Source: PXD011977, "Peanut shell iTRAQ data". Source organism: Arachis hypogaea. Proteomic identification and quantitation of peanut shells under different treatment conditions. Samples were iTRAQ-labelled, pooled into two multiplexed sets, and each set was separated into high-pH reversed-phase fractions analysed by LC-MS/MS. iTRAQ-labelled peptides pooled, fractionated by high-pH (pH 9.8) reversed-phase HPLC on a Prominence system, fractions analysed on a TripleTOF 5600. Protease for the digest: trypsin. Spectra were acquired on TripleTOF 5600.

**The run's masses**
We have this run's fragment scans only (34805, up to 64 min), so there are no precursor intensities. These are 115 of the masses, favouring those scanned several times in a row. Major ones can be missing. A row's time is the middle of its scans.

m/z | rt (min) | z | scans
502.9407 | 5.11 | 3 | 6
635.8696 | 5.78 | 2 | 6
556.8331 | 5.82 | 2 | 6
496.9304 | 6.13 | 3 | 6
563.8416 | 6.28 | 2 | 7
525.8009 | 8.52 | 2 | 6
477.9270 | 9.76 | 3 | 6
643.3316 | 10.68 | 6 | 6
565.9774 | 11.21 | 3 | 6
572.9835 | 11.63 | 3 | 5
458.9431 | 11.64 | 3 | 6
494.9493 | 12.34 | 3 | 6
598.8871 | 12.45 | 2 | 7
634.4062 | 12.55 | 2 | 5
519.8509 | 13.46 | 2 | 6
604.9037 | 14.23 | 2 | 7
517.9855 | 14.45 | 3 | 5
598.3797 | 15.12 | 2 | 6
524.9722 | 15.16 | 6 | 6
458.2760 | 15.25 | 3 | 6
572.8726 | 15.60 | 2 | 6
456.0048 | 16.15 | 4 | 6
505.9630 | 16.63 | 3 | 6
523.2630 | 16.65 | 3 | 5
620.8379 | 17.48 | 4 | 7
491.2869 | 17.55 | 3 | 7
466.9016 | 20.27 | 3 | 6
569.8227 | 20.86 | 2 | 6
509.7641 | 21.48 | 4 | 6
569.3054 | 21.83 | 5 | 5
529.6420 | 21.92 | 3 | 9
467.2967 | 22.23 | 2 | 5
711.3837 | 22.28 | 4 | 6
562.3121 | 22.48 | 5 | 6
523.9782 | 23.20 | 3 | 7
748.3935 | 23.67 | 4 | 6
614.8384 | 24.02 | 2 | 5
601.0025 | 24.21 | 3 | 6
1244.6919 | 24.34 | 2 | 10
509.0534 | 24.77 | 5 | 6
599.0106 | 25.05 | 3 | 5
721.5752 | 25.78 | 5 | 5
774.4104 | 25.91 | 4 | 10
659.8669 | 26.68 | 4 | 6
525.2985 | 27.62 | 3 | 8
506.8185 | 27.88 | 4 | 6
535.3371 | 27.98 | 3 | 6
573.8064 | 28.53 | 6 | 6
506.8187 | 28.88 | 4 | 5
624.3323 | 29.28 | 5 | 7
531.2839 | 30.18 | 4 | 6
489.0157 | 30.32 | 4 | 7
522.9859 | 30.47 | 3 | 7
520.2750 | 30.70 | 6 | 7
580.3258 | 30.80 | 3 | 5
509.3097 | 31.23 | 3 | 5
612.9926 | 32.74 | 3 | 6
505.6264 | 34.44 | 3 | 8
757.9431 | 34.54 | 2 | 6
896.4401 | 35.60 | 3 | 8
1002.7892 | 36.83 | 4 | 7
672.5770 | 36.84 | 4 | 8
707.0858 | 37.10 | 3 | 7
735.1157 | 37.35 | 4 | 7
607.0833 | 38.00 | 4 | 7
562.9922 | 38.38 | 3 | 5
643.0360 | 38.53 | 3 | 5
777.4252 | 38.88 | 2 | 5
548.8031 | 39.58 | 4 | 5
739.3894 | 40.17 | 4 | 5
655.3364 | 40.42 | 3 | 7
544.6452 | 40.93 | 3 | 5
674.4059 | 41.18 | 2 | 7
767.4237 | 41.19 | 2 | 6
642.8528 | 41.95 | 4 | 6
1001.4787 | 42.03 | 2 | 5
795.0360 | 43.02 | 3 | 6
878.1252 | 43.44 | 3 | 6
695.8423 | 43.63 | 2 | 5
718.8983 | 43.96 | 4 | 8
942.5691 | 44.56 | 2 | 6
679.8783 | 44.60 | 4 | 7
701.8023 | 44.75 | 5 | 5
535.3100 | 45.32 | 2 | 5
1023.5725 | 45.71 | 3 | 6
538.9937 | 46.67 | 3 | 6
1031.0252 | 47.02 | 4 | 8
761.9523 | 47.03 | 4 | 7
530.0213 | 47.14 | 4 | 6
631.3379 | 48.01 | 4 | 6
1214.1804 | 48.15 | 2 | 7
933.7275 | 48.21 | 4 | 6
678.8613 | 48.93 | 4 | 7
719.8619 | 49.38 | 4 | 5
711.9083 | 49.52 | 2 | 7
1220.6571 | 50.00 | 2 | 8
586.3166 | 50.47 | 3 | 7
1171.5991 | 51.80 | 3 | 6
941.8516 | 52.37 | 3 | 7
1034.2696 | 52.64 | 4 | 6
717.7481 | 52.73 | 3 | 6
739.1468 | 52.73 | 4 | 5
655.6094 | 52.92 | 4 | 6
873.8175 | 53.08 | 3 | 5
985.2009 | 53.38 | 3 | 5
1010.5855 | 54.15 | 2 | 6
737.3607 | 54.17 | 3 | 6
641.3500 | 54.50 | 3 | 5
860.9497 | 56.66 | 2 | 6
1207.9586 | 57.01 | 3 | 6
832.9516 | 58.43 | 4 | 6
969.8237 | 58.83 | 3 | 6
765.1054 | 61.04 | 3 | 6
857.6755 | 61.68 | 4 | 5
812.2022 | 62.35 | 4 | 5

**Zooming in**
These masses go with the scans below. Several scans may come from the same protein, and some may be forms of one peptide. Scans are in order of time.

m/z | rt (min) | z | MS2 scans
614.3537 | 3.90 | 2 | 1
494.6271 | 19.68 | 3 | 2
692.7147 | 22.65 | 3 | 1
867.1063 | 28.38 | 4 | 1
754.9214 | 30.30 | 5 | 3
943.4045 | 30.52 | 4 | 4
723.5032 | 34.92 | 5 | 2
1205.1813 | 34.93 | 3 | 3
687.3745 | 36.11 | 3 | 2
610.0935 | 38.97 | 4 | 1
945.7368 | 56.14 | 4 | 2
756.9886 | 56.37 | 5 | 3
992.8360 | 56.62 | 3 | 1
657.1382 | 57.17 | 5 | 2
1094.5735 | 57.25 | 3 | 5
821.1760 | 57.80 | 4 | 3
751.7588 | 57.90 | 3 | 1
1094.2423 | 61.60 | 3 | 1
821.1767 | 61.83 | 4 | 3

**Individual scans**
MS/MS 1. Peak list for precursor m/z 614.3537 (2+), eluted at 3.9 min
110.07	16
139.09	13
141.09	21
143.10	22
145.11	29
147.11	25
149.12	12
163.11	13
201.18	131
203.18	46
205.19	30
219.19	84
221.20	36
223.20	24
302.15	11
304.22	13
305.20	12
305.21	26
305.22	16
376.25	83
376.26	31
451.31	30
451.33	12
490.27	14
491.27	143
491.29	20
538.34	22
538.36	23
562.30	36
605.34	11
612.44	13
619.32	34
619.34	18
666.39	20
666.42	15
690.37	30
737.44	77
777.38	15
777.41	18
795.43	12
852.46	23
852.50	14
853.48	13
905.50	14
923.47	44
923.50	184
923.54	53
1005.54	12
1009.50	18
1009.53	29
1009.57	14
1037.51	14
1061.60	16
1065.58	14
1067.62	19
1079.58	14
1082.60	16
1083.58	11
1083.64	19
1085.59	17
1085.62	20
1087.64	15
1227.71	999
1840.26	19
Putative peptide: [iTRAQ8plex]-ADAGASK[iTRAQ8plex], 80% or anything else, 20%
Annotated peaks: cleaved tag = 305.21 | b1 = 376.25 | y1 = 451.31 | b2 = 491.27 | y2 = 538.34 | b3 = 562.30 | parent-H2O 2+ = 605.34 | b4 = 619.34 | y4 = 666.42 | b5 = 690.37 | y5 = 737.44 | b6 = 777.41 | y6 = 852.46 | parent = 1227.71

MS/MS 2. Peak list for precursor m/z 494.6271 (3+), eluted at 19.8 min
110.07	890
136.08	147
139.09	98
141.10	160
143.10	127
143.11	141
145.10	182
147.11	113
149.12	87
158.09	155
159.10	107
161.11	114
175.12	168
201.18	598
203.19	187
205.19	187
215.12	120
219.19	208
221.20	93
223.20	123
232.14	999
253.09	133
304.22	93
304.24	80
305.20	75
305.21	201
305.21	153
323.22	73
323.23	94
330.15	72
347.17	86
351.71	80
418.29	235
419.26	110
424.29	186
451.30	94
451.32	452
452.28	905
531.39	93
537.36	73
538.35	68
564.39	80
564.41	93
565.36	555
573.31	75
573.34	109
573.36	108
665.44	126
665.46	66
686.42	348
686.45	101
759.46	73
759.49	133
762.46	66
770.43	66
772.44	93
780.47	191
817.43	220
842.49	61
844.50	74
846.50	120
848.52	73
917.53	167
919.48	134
Putative peptide: [iTRAQ8plex]-FLHDTLK[iTRAQ8plex], 95%
Annotated peaks: immonium H = 110.07 | cleaved tag = 305.21 | b3 2+ = 351.71 | a1 = 424.29 | y1 = 451.32 | b1 = 452.28 | a2 = 537.36 | y2 = 564.41 | b2 = 565.36 | y3 = 665.44 | y4-H2O = 762.46 | y4 = 780.47 | b4 = 817.43 | y5 = 917.53

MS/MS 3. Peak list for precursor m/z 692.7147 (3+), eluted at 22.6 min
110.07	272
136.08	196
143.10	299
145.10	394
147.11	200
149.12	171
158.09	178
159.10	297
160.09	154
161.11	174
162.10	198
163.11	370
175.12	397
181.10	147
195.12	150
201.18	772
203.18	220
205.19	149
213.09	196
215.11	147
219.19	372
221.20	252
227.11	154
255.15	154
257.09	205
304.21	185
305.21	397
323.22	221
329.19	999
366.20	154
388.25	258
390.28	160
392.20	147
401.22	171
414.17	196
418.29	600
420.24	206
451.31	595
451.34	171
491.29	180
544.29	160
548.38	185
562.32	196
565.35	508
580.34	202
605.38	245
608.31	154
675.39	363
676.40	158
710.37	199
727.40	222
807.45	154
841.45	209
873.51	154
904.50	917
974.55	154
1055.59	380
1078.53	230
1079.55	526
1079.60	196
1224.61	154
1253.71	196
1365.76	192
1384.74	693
Putative peptide: [iTRAQ8plex]-IFPPNTPTPN[Deamidated]SGPK[iTRAQ8plex], 95%
Annotated peaks: cleaved tag = 305.21 | b1 = 418.29 | y1 = 451.31 | y2 = 548.38 | b2 = 565.35 | y3 = 605.38 | y4-NH3 = 675.39 | y5 = 807.45 | b5 = 873.51 | y6 = 904.50 | b6 = 974.55 | b10 = 1384.74

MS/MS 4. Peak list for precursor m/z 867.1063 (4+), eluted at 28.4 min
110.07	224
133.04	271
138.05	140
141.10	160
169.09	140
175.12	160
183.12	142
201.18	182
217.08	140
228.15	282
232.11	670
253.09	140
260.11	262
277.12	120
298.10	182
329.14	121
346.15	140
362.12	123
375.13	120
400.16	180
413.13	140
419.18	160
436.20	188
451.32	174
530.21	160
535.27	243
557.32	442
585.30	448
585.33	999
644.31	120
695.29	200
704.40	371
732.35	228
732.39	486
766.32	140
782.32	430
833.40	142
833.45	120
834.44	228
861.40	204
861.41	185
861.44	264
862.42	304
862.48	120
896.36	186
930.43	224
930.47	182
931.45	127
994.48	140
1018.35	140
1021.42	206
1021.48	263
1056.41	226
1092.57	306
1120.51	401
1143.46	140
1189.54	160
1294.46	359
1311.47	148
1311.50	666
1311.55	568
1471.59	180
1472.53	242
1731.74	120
Putative peptide: RAPPYFEC[Carbamidomethyl]VC[Carbamidomethyl]VDTFDHC[Carbamidomethyl]PASC[Carbamidomethyl]NSC[Carbamidomethyl]VC[Carbamidomethyl]TR, 90%
Annotated peaks: immonium H = 110.07 | immonium C(cam) = 133.04 | y1 = 175.12 | b2 = 228.15 | internal SC[Carbamidomethyl]N = 362.12 | internal FDH = 400.16 | y3-NH3 = 419.18 | y3 = 436.20 | y4 = 535.27 | y5 = 695.29 | b6 = 732.39 | y6 = 782.32 | b7 = 861.44 | y7 = 896.36 | y8 = 1056.41 | b9 = 1120.51 | y21-NH3 2+ = 1294.46 | y11 = 1311.50

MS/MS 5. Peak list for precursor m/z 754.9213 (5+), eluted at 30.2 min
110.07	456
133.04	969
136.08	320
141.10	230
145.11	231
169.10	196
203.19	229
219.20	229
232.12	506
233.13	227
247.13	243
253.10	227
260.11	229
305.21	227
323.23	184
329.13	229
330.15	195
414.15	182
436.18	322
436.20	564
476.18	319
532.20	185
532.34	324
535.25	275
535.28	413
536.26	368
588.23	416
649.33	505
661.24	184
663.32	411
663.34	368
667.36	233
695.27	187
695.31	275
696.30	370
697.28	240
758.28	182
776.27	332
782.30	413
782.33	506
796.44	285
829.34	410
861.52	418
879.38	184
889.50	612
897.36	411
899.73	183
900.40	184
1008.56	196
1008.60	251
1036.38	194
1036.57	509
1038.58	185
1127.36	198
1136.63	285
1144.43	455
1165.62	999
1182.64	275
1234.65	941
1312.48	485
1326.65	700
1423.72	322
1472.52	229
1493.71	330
Against scan 4, the neutral mass is about 305.17 Da heavier. Shared peaks include that scan's y3, y5 and y6.
Putative peptide: [iTRAQ8plex]-RAPPYFEC[Carbamidomethyl]VC[Carbamidomethyl]VDTFDHC[Carbamidomethyl]PASC[Carbamidomethyl]N[Deamidated]SC[Carbamidomethyl]VC[Carbamidomethyl]TR, 85% or anything else, 15%
Annotated peaks: immonium H = 110.07 | immonium C(cam) = 133.04 | immonium Y = 136.08 | internal C[Carbamidomethyl]PA = 329.13 | y3 = 436.20 | internal C[Carbamidomethyl]VDT = 476.18 | b2 = 532.34 | b8 2+ = 663.34 | y5 = 695.31 | y6 = 782.33 | y7 = 897.36 | y9 = 1144.43 | b7 = 1165.62 | y12 = 1472.52

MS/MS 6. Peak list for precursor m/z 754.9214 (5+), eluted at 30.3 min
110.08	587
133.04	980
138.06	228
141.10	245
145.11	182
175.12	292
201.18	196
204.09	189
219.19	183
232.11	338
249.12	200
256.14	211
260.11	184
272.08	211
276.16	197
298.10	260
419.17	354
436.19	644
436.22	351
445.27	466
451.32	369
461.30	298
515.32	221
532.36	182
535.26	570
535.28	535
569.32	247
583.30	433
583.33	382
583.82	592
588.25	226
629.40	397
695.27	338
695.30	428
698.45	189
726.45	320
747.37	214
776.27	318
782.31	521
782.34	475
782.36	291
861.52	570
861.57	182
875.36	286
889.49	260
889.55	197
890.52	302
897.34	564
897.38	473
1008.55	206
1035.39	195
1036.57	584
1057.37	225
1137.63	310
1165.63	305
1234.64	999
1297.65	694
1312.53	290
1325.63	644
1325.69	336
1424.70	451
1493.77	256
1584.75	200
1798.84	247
Putative peptide: [iTRAQ8plex]-RAPPYFEC[Carbamidomethyl]VC[Carbamidomethyl]VDTFDHC[Carbamidomethyl]PASC[Carbamidomethyl]N[Deamidated]SC[Carbamidomethyl]VC[Carbamidomethyl]TR, 45% or [iTRAQ8plex]-RAPPYFEC[Carbamidomethyl]VC[Carbamidomethyl]VDTFDHC[Carbamidomethyl]PASC[Carbamidomethyl]NSC[Carbamidomethyl]VC[Carbamidomethyl]TR isolated at M+1, 45%
Either deamidation, or the instrument picked a heavier isotope.
Annotated peaks (top candidate): y1 = 175.12 | y2 = 276.16 | y3-NH3 = 419.17 | b5 2+ = 445.27 | b1 = 461.30 | b2-NH3 = 515.32 | b2 = 532.36 | y4 = 535.26 | b7 2+ = 583.33 | b3 = 629.40 | y5 = 695.30 | b4 = 726.45 | y6 = 782.34 | y7 = 897.34 | y17-H2O 2+ = 1035.39 | b6 = 1036.57 | y8 = 1057.37 | a7 = 1137.63 | b7 = 1165.63 | y11 = 1312.53 | b10 = 1584.75 | b12 = 1798.84

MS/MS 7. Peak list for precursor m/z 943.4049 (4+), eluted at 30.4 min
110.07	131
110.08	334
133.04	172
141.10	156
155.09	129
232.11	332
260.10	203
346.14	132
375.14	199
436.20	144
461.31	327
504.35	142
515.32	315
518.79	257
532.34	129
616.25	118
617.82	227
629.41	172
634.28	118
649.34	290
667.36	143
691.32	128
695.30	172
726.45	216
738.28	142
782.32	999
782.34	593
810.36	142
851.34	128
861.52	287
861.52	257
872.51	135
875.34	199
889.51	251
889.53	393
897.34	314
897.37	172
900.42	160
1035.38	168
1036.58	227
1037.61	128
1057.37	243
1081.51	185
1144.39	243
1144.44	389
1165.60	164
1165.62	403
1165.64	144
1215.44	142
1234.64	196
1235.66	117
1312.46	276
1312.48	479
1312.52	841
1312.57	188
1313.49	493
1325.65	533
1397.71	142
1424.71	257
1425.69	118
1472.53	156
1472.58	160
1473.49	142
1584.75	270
The same neutral mass as scan 5, in a different charge state and at about the same time. The peaks in common include that scan's b2, b7, y3, y5, y6, y7, y9 and y12.
Putative peptide: [iTRAQ8plex]-RAPPYFEC[Carbamidomethyl]VC[Carbamidomethyl]VDTFDHC[Carbamidomethyl]PASC[Carbamidomethyl]N[Deamidated]SC[Carbamidomethyl]VC[Carbamidomethyl]TR, 99%
Annotated peaks: immonium H = 110.07 | immonium C(cam) = 133.04 | y3 = 436.20 | b1 = 461.31 | a2 = 504.35 | b2-NH3 = 515.32 | b6 2+ = 518.79 | b2 = 532.34 | b3 = 629.41 | y5 = 695.30 | b4 = 726.45 | y6 = 782.32 | a5 = 861.52 | b5 = 889.51 | y7 = 897.34 | y17-H2O 2+ = 1035.38 | b6 = 1036.58 | y8 = 1057.37 | b15 2+ = 1081.51 | y9 = 1144.44 | b7 = 1165.62 | y10 = 1215.44 | y11 = 1312.52 | b8 = 1325.65 | b9 = 1424.71 | y12 = 1472.53 | b10 = 1584.75

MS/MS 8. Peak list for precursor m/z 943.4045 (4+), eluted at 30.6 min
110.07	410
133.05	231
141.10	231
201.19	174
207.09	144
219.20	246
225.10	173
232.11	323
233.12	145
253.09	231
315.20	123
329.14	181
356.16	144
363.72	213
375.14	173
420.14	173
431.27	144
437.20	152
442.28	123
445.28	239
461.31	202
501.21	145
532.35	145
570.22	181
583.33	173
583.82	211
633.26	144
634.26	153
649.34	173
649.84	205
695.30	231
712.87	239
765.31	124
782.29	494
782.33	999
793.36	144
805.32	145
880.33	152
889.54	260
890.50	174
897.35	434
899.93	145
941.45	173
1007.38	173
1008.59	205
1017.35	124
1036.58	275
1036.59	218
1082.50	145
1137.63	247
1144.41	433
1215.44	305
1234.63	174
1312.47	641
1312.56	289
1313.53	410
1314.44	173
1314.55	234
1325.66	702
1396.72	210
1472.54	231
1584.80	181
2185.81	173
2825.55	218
Same precursor as scan 7 and at about the same time. Recurring here: that scan's b6, b8, y5, y6, y7, y9, y10 and y12.
Putative peptide: [iTRAQ8plex]-RAPPYFEC[Carbamidomethyl]VC[Carbamidomethyl]VDTFDHC[Carbamidomethyl]PASC[Carbamidomethyl]N[Deamidated]SC[Carbamidomethyl]VC[Carbamidomethyl]TR, 99%
Annotated peaks: immonium H = 110.07 | b3 2+ = 315.20 | internal C[Carbamidomethyl]VC[Carbamidomethyl] = 420.14 | b1 = 461.31 | internal TFDH = 501.21 | b2 = 532.35 | b7 2+ = 583.33 | y5 = 695.30 | b9 2+ = 712.87 | y6-NH3 = 765.31 | y6 = 782.33 | y13 2+ = 805.32 | y7-NH3 = 880.33 | y7 = 897.35 | b12 2+ = 899.93 | b13-H2O 2+ = 941.45 | a6 = 1008.59 | b6 = 1036.59 | y9 = 1144.41 | y10 = 1215.44 | b8 = 1325.66 | y12 = 1472.54

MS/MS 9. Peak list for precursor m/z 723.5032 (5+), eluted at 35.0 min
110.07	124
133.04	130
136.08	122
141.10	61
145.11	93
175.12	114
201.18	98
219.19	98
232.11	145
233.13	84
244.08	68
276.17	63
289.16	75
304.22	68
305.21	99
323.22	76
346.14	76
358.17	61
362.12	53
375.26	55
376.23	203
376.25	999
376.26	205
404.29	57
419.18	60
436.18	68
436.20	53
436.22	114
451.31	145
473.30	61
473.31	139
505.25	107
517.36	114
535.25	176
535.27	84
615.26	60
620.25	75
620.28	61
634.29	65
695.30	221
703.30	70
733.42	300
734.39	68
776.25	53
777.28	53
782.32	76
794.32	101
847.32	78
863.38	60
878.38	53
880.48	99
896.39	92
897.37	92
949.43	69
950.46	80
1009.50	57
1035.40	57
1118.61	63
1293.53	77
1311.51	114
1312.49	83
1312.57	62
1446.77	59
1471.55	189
Relative to scan 4, the neutral mass is about 148.08 Da heavier. Recurring here: that scan's y1, y3, y4, y5, y6 and y11. Shifted by that mass: that scan's b6 to 880.48 (b5 here).
Putative peptide: [iTRAQ8plex]-APPYFEC[Carbamidomethyl]VC[Carbamidomethyl]VDTFDHC[Carbamidomethyl]PASC[Carbamidomethyl]NSC[Carbamidomethyl]VC[Carbamidomethyl]TR, 90%
Annotated peaks: immonium H = 110.07 | immonium C(cam) = 133.04 | immonium Y = 136.08 | y1 = 175.12 | y2 = 276.17 | cleaved tag = 305.21 | b1 = 376.25 | y3 = 436.20 | b2 = 473.30 | internal PPYF = 505.25 | y4 = 535.27 | internal PPYFE = 634.29 | y5 = 695.30 | b4 = 733.42 | y6 = 782.32 | internal PPYFEC[Carbamidomethyl] = 794.32 | b5 = 880.48 | y11-H2O = 1293.53 | y11 = 1311.51 | y12 = 1471.55

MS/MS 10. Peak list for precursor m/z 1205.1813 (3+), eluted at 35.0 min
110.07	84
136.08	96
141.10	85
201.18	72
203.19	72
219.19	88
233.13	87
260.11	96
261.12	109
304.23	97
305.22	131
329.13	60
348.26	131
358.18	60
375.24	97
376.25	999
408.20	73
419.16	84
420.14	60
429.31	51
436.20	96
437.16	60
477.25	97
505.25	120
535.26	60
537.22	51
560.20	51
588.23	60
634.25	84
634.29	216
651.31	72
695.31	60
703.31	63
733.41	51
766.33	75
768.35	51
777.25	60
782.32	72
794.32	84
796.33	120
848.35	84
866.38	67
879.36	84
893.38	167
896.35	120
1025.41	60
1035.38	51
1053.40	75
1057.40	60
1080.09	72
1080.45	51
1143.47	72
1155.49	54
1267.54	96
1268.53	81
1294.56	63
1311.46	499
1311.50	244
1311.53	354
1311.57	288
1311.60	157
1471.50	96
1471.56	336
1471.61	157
The same neutral mass as scan 9, in a different charge state and at about the same time. Recurring here: that scan's b1, b4, y3, y4, y5, y6, y11 and y12.
Putative peptide: [iTRAQ8plex]-APPYFEC[Carbamidomethyl]VC[Carbamidomethyl]VDTFDHC[Carbamidomethyl]PASC[Carbamidomethyl]NSC[Carbamidomethyl]VC[Carbamidomethyl]TR, 90%
Annotated peaks: immonium H = 110.07 | internal C[Carbamidomethyl]PA = 329.13 | a1 = 348.26 | b1 = 376.25 | y3-NH3 = 419.16 | internal C[Carbamidomethyl]VC[Carbamidomethyl] = 420.14 | y3 = 436.20 | y4 = 535.26 | internal PPYFE = 634.29 | y5 = 695.31 | b4 = 733.41 | y6 = 782.32 | internal PYFEC[Carbamidomethyl]V = 796.33 | y7-NH3 = 879.36 | y7 = 896.35 | y17-NH3 2+ = 1035.38 | y26 3+ = 1080.09 | y11 = 1311.53 | y12 = 1471.56

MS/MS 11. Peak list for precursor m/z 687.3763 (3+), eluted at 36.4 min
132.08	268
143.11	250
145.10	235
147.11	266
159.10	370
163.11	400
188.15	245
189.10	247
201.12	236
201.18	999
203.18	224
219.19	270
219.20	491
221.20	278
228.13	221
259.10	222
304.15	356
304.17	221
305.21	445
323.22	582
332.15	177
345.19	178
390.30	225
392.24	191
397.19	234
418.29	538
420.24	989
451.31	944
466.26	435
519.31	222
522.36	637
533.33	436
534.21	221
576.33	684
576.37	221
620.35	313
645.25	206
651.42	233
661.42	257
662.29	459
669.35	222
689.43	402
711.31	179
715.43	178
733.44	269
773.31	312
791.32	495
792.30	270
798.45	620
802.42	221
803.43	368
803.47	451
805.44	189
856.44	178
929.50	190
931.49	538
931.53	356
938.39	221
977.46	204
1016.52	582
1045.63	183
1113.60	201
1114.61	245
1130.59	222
Putative peptide: [iTRAQ8plex]-DVGLNQISMFEAK[iTRAQ8plex], 99%
Annotated peaks: b1 = 420.24 | y1 = 451.31 | b2 = 519.31 | y2 = 522.36 | b3 = 576.33 | y4 = 798.45 | b5 = 803.47 | y5 = 929.50 | y6 = 1016.52 | b8-H2O = 1113.60 | b8-NH3 = 1114.61

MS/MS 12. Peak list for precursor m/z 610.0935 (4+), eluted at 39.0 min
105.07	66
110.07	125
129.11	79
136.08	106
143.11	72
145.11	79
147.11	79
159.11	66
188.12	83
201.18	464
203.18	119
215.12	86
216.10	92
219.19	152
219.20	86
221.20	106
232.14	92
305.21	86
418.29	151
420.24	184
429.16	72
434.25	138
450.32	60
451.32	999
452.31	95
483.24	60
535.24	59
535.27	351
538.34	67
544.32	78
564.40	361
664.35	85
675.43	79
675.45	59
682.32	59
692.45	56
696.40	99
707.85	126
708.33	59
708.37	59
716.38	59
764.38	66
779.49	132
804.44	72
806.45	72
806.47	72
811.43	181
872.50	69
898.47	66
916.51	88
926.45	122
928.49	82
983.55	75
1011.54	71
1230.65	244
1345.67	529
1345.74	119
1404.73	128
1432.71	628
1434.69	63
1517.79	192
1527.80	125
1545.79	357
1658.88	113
Putative peptide: [iTRAQ8plex]-DDLRLPTDDSLLSQIK[iTRAQ8plex], 99%
Annotated peaks: internal SQ = 216.10 | b1 = 420.24 | y1 = 451.32 | b2 = 535.27 | y2 = 564.40 | b9-H2O 2+ = 664.35 | y3-NH3 = 675.43 | y3 = 692.45 | b10-H2O 2+ = 707.85 | b10-NH3 2+ = 708.33 | y4 = 779.49 | b4 = 804.44 | b14-H2O 2+ = 928.49 | b8 = 1230.65 | b9 = 1345.67 | b10 = 1432.71 | a11 = 1517.79 | b11-H2O = 1527.80 | b11 = 1545.79 | b12 = 1658.88

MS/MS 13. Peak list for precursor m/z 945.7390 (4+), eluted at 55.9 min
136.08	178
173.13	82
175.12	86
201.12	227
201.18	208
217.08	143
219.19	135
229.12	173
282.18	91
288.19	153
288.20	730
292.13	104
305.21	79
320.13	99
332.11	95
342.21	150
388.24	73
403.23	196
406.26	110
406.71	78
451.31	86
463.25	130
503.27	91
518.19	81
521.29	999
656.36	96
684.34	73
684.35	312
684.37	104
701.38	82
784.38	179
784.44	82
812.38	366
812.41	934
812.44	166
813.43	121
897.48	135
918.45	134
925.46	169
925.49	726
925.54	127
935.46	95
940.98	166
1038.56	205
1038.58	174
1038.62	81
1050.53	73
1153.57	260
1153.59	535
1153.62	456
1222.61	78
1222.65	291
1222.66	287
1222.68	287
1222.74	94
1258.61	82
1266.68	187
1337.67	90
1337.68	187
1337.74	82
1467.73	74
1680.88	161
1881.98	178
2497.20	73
Putative peptide: [iTRAQ8plex]-TDYQLIDISEDGFVSLLTENGNTK[iTRAQ8plex]DDLR, 90%
Annotated peaks: immonium Y = 136.08 | internal IS-CO = 173.13 | y1 = 175.12 | internal IS = 201.12 | internal SE = 217.08 | y2 = 288.20 | cleaved tag = 305.21 | internal DGF = 320.13 | y3 = 403.23 | b1 = 406.26 | b2-H2O = 503.27 | b2 = 521.29 | a3 = 656.36 | b3 = 684.35 | b4 = 812.41 | b5 = 925.49 | b6 = 1038.58 | b7 = 1153.59 | y8 = 1222.66 | b8 = 1266.68 | b25-NH3 2+ = 1680.88 | y20-NH3 = 2497.20

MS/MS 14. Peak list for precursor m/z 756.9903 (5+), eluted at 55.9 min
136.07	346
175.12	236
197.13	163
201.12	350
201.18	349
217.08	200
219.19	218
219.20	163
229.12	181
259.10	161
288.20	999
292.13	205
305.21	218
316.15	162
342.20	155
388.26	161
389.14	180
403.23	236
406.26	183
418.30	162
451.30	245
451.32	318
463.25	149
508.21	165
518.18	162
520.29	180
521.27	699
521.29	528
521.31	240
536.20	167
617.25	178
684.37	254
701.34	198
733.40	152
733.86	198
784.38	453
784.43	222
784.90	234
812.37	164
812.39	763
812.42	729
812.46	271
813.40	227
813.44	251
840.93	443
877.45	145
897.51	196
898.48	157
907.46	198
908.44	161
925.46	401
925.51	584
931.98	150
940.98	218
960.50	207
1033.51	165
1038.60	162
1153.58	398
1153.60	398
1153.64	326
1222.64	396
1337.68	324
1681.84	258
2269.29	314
Compared with scan 13, the neutral mass is about 0.99 Da heavier. The peaks in common include scan 13's b1, b2, b4, b5, b7, y1, y2 and y3.
Putative peptide: [iTRAQ8plex]-TDYQLIDISEDGFVSLLTEN[Deamidated]GNTK[iTRAQ8plex]DDLR, 60% or [iTRAQ8plex]-TDYQLIDISEDGFVSLLTENGN[Deamidated]TK[iTRAQ8plex]DDLR, 20% or anything else, 20%
The peaks do not settle the modification site.
Annotated peaks (top candidate): immonium Y = 136.07 | y1 = 175.12 | y2 = 288.20 | cleaved tag = 305.21 | internal DIS = 316.15 | internal LID = 342.20 | y3 = 403.23 | b1 = 406.26 | b2 = 521.29 | y10 2+ = 733.86 | b4 = 812.42 | y12 2+ = 840.93 | b5 = 925.51 | y14-H2O 2+ = 931.98 | b7 = 1153.60 | y9 = 1337.68

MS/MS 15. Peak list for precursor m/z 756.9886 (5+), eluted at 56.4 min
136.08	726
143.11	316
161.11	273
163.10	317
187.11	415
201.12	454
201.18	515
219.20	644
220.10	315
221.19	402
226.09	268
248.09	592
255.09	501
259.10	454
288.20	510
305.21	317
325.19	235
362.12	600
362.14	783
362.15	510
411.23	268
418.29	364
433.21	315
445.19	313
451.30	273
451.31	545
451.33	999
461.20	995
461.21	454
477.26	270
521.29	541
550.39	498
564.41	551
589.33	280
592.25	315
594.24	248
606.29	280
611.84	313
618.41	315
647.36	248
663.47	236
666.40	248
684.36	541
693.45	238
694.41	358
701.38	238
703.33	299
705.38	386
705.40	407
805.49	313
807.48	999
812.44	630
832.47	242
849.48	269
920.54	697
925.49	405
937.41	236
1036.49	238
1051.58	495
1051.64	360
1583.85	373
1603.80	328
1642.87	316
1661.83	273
Putative peptide: [iTRAQ8plex]-TDYQLIDISEDGFVSLLTEN[Deamidated]GNTK[iTRAQ8plex]DDLR, 30% or [iTRAQ8plex]-TDYQLIDISEDGFVSLLTENGNTK[iTRAQ8plex]DDLR isolated at M+1, 15% or anything else, 55%
Either deamidation, or the instrument picked a heavier isotope.
Annotated peaks (top candidate): immonium Y = 136.08 | y2 = 288.20 | cleaved tag = 305.21 | b2 = 521.29 | y8 2+ = 611.84 | b3 = 684.36 | b5 = 925.49 | y6 = 1051.58

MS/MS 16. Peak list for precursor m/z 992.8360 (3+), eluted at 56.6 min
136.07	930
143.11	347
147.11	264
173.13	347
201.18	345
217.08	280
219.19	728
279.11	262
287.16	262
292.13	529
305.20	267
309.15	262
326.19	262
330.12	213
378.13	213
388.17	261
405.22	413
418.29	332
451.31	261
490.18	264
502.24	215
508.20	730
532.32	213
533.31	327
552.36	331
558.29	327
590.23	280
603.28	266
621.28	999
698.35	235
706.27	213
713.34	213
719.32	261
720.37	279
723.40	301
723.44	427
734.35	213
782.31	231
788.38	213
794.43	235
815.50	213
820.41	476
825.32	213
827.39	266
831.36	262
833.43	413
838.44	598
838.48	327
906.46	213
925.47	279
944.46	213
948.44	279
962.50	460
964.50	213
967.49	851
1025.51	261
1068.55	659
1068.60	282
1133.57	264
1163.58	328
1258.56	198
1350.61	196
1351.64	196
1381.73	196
Putative peptide: TDYQLIDISEDGFVSLLTENGNTK[iTRAQ8plex], 30% or anything else, 70%
Annotated peaks: immonium Y = 136.07 | b2 = 217.08 | internal YQL = 405.22 | b4 = 508.20 | y2 = 552.36 | b5-H2O = 603.28 | b5 = 621.28 | y4 = 723.44 | b8-H2O = 944.46 | b8 = 962.50 | y15 2+ = 964.50 | b12 = 1350.61

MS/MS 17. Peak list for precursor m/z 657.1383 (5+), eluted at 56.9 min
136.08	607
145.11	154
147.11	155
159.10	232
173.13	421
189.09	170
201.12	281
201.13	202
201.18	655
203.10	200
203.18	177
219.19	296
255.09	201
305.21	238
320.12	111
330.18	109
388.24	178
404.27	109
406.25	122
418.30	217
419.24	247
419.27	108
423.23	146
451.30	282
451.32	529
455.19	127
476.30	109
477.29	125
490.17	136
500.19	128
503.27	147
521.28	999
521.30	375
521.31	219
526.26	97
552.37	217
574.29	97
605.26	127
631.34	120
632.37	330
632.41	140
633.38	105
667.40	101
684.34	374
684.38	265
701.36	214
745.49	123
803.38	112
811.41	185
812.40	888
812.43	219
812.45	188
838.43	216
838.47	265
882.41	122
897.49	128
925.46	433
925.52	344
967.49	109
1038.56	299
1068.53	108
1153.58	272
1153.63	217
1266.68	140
Compared with scan 13, the neutral mass is about 498.27 Da lighter. The peaks in common include scan 13's b2, b3, b4, b6, b7 and b8.
Putative peptide: [iTRAQ8plex]-TDYQLIDISEDGFVSLLTEN[Deamidated]GNTK[iTRAQ8plex], 85% or [iTRAQ8plex]-TDYQLIDISEDGFVSLLTENGN[Deamidated]TK[iTRAQ8plex], 10%
The peaks do not settle the modification site.
Annotated peaks (top candidate): immonium Y = 136.08 | cleaved tag = 305.21 | internal DGF = 320.12 | b1 = 406.25 | y1 = 451.32 | b2-H2O = 503.27 | b2 = 521.28 | y7-NH3 2+ = 526.26 | y2 = 552.37 | b3 = 684.34 | b4 = 812.40 | y5 = 838.47 | y6 = 967.49 | b6 = 1038.56 | y7 = 1068.53 | b7 = 1153.58 | b8 = 1266.68

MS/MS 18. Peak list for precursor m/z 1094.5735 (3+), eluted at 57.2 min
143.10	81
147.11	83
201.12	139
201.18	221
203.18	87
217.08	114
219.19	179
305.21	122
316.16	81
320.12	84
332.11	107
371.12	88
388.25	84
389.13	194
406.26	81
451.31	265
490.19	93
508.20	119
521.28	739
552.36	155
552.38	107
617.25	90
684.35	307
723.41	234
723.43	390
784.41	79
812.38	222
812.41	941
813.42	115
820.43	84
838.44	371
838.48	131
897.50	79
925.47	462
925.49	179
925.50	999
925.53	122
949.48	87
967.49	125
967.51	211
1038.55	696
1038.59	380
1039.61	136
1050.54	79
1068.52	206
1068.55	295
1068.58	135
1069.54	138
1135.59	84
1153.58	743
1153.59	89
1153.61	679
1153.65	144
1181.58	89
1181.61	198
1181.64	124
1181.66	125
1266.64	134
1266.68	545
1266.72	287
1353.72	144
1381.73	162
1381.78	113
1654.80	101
The same neutral mass as scan 17, in a different charge state and at about the same time. Shared peaks include scan 17's b1, b2, b3, b4, b8, y1, y6 and y7.
Putative peptide: [iTRAQ8plex]-TDYQLIDISEDGFVSLLTEN[Deamidated]GNTK[iTRAQ8plex], 90%
Annotated peaks: internal IS = 201.12 | internal SE = 217.08 | cleaved tag = 305.21 | internal DGF = 320.12 | internal SED = 332.11 | internal SEDG = 389.13 | b1 = 406.26 | y1 = 451.31 | b2 = 521.28 | y2 = 552.36 | b3 = 684.35 | y4 = 723.43 | b4 = 812.41 | y5-H2O = 820.43 | a5 = 897.50 | b5 = 925.49 | y6-H2O = 949.48 | y6 = 967.51 | b6 = 1038.59 | y7-H2O = 1050.54 | y7 = 1068.55 | b7-H2O = 1135.59 | b7 = 1153.61 | y8 = 1181.64 | b8 = 1266.68 | b9 = 1353.72 | y10 = 1381.73 | b12 = 1654.80

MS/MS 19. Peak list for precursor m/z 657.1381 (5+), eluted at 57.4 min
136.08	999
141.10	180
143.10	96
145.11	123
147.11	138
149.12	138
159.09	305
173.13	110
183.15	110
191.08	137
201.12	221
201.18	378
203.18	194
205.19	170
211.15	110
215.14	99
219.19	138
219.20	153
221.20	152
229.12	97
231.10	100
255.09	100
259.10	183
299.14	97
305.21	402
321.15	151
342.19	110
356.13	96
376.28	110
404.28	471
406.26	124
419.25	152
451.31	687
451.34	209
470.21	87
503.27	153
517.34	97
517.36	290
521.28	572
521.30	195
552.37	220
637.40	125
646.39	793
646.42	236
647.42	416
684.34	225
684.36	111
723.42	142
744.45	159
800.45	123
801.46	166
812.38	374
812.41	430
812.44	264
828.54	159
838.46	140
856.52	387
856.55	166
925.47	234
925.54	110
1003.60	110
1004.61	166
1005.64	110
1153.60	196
Same precursor as scan 17 and at about the same time. Shared peaks include that scan's b1, b2, b3, b4, b7, y1, y2 and y5.
Putative peptide: [iTRAQ8plex]-TDYQLIDISEDGFVSLLTEN[Deamidated]GNTK[iTRAQ8plex], 85% or anything else, 15%
Annotated peaks: immonium Y = 136.08 | b1 = 406.26 | y1 = 451.31 | b2-H2O = 503.27 | b2 = 521.28 | y2 = 552.37 | b3 = 684.34 | y4 = 723.42 | b4 = 812.41 | y5 = 838.46 | b5 = 925.47 | b7 = 1153.60

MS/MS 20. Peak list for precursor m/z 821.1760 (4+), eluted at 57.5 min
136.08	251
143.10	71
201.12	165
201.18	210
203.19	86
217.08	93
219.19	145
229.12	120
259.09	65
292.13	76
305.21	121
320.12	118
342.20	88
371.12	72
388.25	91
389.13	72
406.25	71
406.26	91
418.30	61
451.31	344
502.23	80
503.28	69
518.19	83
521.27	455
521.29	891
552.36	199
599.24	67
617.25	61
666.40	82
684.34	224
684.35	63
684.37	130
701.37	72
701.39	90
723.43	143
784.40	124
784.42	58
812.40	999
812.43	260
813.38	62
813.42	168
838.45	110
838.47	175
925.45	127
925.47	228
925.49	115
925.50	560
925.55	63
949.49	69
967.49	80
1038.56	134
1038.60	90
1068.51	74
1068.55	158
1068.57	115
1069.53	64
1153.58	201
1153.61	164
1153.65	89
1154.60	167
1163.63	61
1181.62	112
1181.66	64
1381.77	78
Same neutral mass as scan 17, at another charge. The peaks in common include scan 17's b2, b3, b4, b6, y1, y2, y6 and y7.
Putative peptide: [iTRAQ8plex]-TDYQLIDISEDGFVSLLTEN[Deamidated]GNTK[iTRAQ8plex], 99%
Annotated peaks: immonium Y = 136.08 | internal SE = 217.08 | internal ID = 229.12 | internal YQ = 292.13 | cleaved tag = 305.21 | internal DGF = 320.12 | internal LID = 342.20 | internal SEDG = 389.13 | b1 = 406.26 | y1 = 451.31 | b2-H2O = 503.28 | b2 = 521.29 | y2 = 552.36 | y3 = 666.40 | b3 = 684.35 | y4 = 723.43 | b4 = 812.40 | y5 = 838.45 | b5 = 925.49 | y6-H2O = 949.49 | y6 = 967.49 | b6 = 1038.56 | y7 = 1068.55 | b7 = 1153.61 | y8-H2O = 1163.63 | y8 = 1181.62 | y10 = 1381.77

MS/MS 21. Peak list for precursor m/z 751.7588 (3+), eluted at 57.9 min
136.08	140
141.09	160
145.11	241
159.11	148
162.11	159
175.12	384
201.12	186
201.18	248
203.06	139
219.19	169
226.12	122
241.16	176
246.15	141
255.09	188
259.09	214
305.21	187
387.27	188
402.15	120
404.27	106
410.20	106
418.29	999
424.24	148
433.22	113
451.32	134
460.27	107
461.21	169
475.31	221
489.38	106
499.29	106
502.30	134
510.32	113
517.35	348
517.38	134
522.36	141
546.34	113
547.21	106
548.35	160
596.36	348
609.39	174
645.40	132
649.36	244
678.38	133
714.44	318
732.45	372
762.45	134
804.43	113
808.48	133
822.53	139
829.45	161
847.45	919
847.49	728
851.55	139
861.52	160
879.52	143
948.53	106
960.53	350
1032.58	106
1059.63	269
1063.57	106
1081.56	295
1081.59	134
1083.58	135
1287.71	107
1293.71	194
Putative peptide: [iTRAQ8plex]-LVQSFSN[Deamidated]LVIPTFDVLR, 98%
Annotated peaks: y1 = 175.12 | y3 = 387.27 | b1 = 418.29 | y7 2+ = 424.24 | a2 = 489.38 | y4 = 502.30 | b2 = 517.38 | y5 = 649.36 | b4-H2O = 714.44 | b4 = 732.45 | y7-H2O = 829.45 | y7 = 847.45 | b5-H2O = 861.52 | b5 = 879.52 | b6-H2O = 948.53 | y8 = 960.53 | y9 = 1059.63 | b7-H2O = 1063.57 | b7 = 1081.59 | y11 = 1287.71 | b9 = 1293.71

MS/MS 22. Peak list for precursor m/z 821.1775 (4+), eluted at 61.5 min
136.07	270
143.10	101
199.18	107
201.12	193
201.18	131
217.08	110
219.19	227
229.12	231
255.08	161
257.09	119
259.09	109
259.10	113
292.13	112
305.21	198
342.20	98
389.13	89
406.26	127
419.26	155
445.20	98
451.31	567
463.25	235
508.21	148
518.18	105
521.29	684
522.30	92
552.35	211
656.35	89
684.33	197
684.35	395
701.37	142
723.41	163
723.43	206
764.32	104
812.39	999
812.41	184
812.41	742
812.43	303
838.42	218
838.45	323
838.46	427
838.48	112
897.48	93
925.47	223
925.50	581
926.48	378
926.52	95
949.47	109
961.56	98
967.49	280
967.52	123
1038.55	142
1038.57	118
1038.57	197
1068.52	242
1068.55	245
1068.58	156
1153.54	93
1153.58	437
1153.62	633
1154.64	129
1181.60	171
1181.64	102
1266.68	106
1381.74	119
Same precursor as scan 20, but 4 min later. The peaks in common include scan 20's y1, y2, y4, y5, y6, y7, y8 and y10.
Putative peptide: [iTRAQ8plex]-TDYQLIDISEDGFVSLLTEN[Deamidated]GNTK[iTRAQ8plex], 98%
Annotated peaks: immonium Y = 136.07 | internal IS = 201.12 | internal SE = 217.08 | internal YQ = 292.13 | b1 = 406.26 | y1 = 451.31 | b2 = 521.29 | y2 = 552.35 | a3 = 656.35 | b3 = 684.35 | y4 = 723.43 | b4 = 812.41 | y5 = 838.46 | b5 = 925.50 | y6 = 967.49 | b6 = 1038.57 | y7 = 1068.55 | b7 = 1153.62 | y8 = 1181.64 | b8 = 1266.68 | y10 = 1381.74

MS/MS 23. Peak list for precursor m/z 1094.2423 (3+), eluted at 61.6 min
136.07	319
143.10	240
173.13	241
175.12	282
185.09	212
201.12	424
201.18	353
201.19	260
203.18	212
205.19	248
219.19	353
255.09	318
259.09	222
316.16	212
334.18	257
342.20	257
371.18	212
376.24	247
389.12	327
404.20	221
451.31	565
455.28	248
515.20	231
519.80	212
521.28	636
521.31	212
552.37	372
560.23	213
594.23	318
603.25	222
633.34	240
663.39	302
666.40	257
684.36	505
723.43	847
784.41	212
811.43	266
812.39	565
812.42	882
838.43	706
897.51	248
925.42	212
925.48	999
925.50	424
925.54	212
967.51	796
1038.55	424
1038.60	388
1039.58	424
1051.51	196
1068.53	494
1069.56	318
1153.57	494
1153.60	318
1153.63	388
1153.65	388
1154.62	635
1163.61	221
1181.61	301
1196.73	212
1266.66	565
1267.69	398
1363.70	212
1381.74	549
Against scan 19, this peptide measures about 0.95 Da lighter. Shared peaks include scan 19's b2, b3, b4, b7, y1, y2 and y4.
Putative peptide: [iTRAQ8plex]-TDYQLIDISEDGFVSLLTENGNTK[iTRAQ8plex], 90%
Annotated peaks: immonium Y = 136.07 | internal FVS = 334.18 | y1 = 451.31 | b2 = 521.28 | y2 = 552.37 | y3 = 666.40 | b3 = 684.36 | y4 = 723.43 | a4 = 784.41 | b4 = 812.42 | b5 = 925.50 | b6 = 1038.60 | b7 = 1153.60 | y8-NH3 = 1163.61 | b8 = 1266.66

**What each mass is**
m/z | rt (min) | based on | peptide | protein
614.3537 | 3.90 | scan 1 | [iTRAQ8plex]-ADAGASK[iTRAQ8plex] (uncertain) | IF5A, if the peptide is right
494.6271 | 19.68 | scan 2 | [iTRAQ8plex]-FLHDTLK[iTRAQ8plex] | Patatin (A0A444WVN5)
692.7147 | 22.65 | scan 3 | [iTRAQ8plex]-IFPPNTPTPN[Deamidated]SGPK[iTRAQ8plex] | Patatin (A0A444WVN5)
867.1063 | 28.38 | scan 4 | RAPPYFEC[Carbamidomethyl]VC[Carbamidomethyl]VDTFDHC[Carbamidomethyl]PASC[Carbamidomethyl]NSC[Carbamidomethyl]VC[Carbamidomethyl]TR | Bowman-Birk type proteinase inhibitor A-II (P01066)
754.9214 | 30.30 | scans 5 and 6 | [iTRAQ8plex]-RAPPYFEC[Carbamidomethyl]VC[Carbamidomethyl]VDTFDHC[Carbamidomethyl]PASC[Carbamidomethyl]N[Deamidated]SC[Carbamidomethyl]VC[Carbamidomethyl]TR | Bowman-Birk type proteinase inhibitor A-II (P01066)
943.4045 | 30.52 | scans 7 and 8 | [iTRAQ8plex]-RAPPYFEC[Carbamidomethyl]VC[Carbamidomethyl]VDTFDHC[Carbamidomethyl]PASC[Carbamidomethyl]N[Deamidated]SC[Carbamidomethyl]VC[Carbamidomethyl]TR | Bowman-Birk type proteinase inhibitor A-II (P01066)
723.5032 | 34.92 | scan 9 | [iTRAQ8plex]-APPYFEC[Carbamidomethyl]VC[Carbamidomethyl]VDTFDHC[Carbamidomethyl]PASC[Carbamidomethyl]NSC[Carbamidomethyl]VC[Carbamidomethyl]TR | Bowman-Birk type proteinase inhibitor A-II (P01066)
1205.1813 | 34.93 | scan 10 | [iTRAQ8plex]-APPYFEC[Carbamidomethyl]VC[Carbamidomethyl]VDTFDHC[Carbamidomethyl]PASC[Carbamidomethyl]NSC[Carbamidomethyl]VC[Carbamidomethyl]TR | Bowman-Birk type proteinase inhibitor A-II (P01066)
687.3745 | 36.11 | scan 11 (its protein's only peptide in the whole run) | [iTRAQ8plex]-DVGLNQISMFEAK[iTRAQ8plex] | 1,3-beta-glucan synthase (A0A445CF14) (rests on one peptide)
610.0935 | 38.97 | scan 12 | [iTRAQ8plex]-DDLRLPTDDSLLSQIK[iTRAQ8plex] | a variant or close relative of IF5A
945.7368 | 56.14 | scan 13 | [iTRAQ8plex]-TDYQLIDISEDGFVSLLTENGNTK[iTRAQ8plex]DDLR | IF5A
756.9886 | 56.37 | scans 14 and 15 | [iTRAQ8plex]-TDYQLIDISEDGFVSLLTEN[Deamidated]GNTK[iTRAQ8plex]DDLR (uncertain) | IF5A, if the peptide is right
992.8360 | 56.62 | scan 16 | TDYQLIDISEDGFVSLLTENGNTK[iTRAQ8plex] (only a guess) | IF5A, if the peptide is right
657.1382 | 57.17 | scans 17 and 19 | [iTRAQ8plex]-TDYQLIDISEDGFVSLLTEN[Deamidated]GNTK[iTRAQ8plex] (site uncertain) | IF5A
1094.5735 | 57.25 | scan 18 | [iTRAQ8plex]-TDYQLIDISEDGFVSLLTEN[Deamidated]GNTK[iTRAQ8plex] | IF5A
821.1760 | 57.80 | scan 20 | [iTRAQ8plex]-TDYQLIDISEDGFVSLLTEN[Deamidated]GNTK[iTRAQ8plex] | IF5A
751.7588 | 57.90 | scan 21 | [iTRAQ8plex]-LVQSFSN[Deamidated]LVIPTFDVLR | Patatin (A0A444WVN5)
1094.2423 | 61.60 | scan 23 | [iTRAQ8plex]-TDYQLIDISEDGFVSLLTENGNTK[iTRAQ8plex] | IF5A
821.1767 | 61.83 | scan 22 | [iTRAQ8plex]-TDYQLIDISEDGFVSLLTEN[Deamidated]GNTK[iTRAQ8plex] | IF5A

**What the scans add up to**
- Scans 2, 3 and 21: 3 peptides of Patatin (Ahy_Scaffold1g107416, A0A444WVN5). These scans cover residues 105-118, 123-129 and 137-153 of its 406 residues.
- Scans 4, 5, 6, 7, 8, 9 and 10: 2 peptides of Bowman-Birk type proteinase inhibitor A-II (P01066). These scans cover residues 20-47 of its 70 residues.
- Scans 12, 13, 17, 18, 19, 20, 22 and 23: 3 peptides of Eukaryotic translation initiation factor 5A (IF5A, J7LMM2) or of its close relatives. Scans 1, 14, 15 and 16 may belong here too.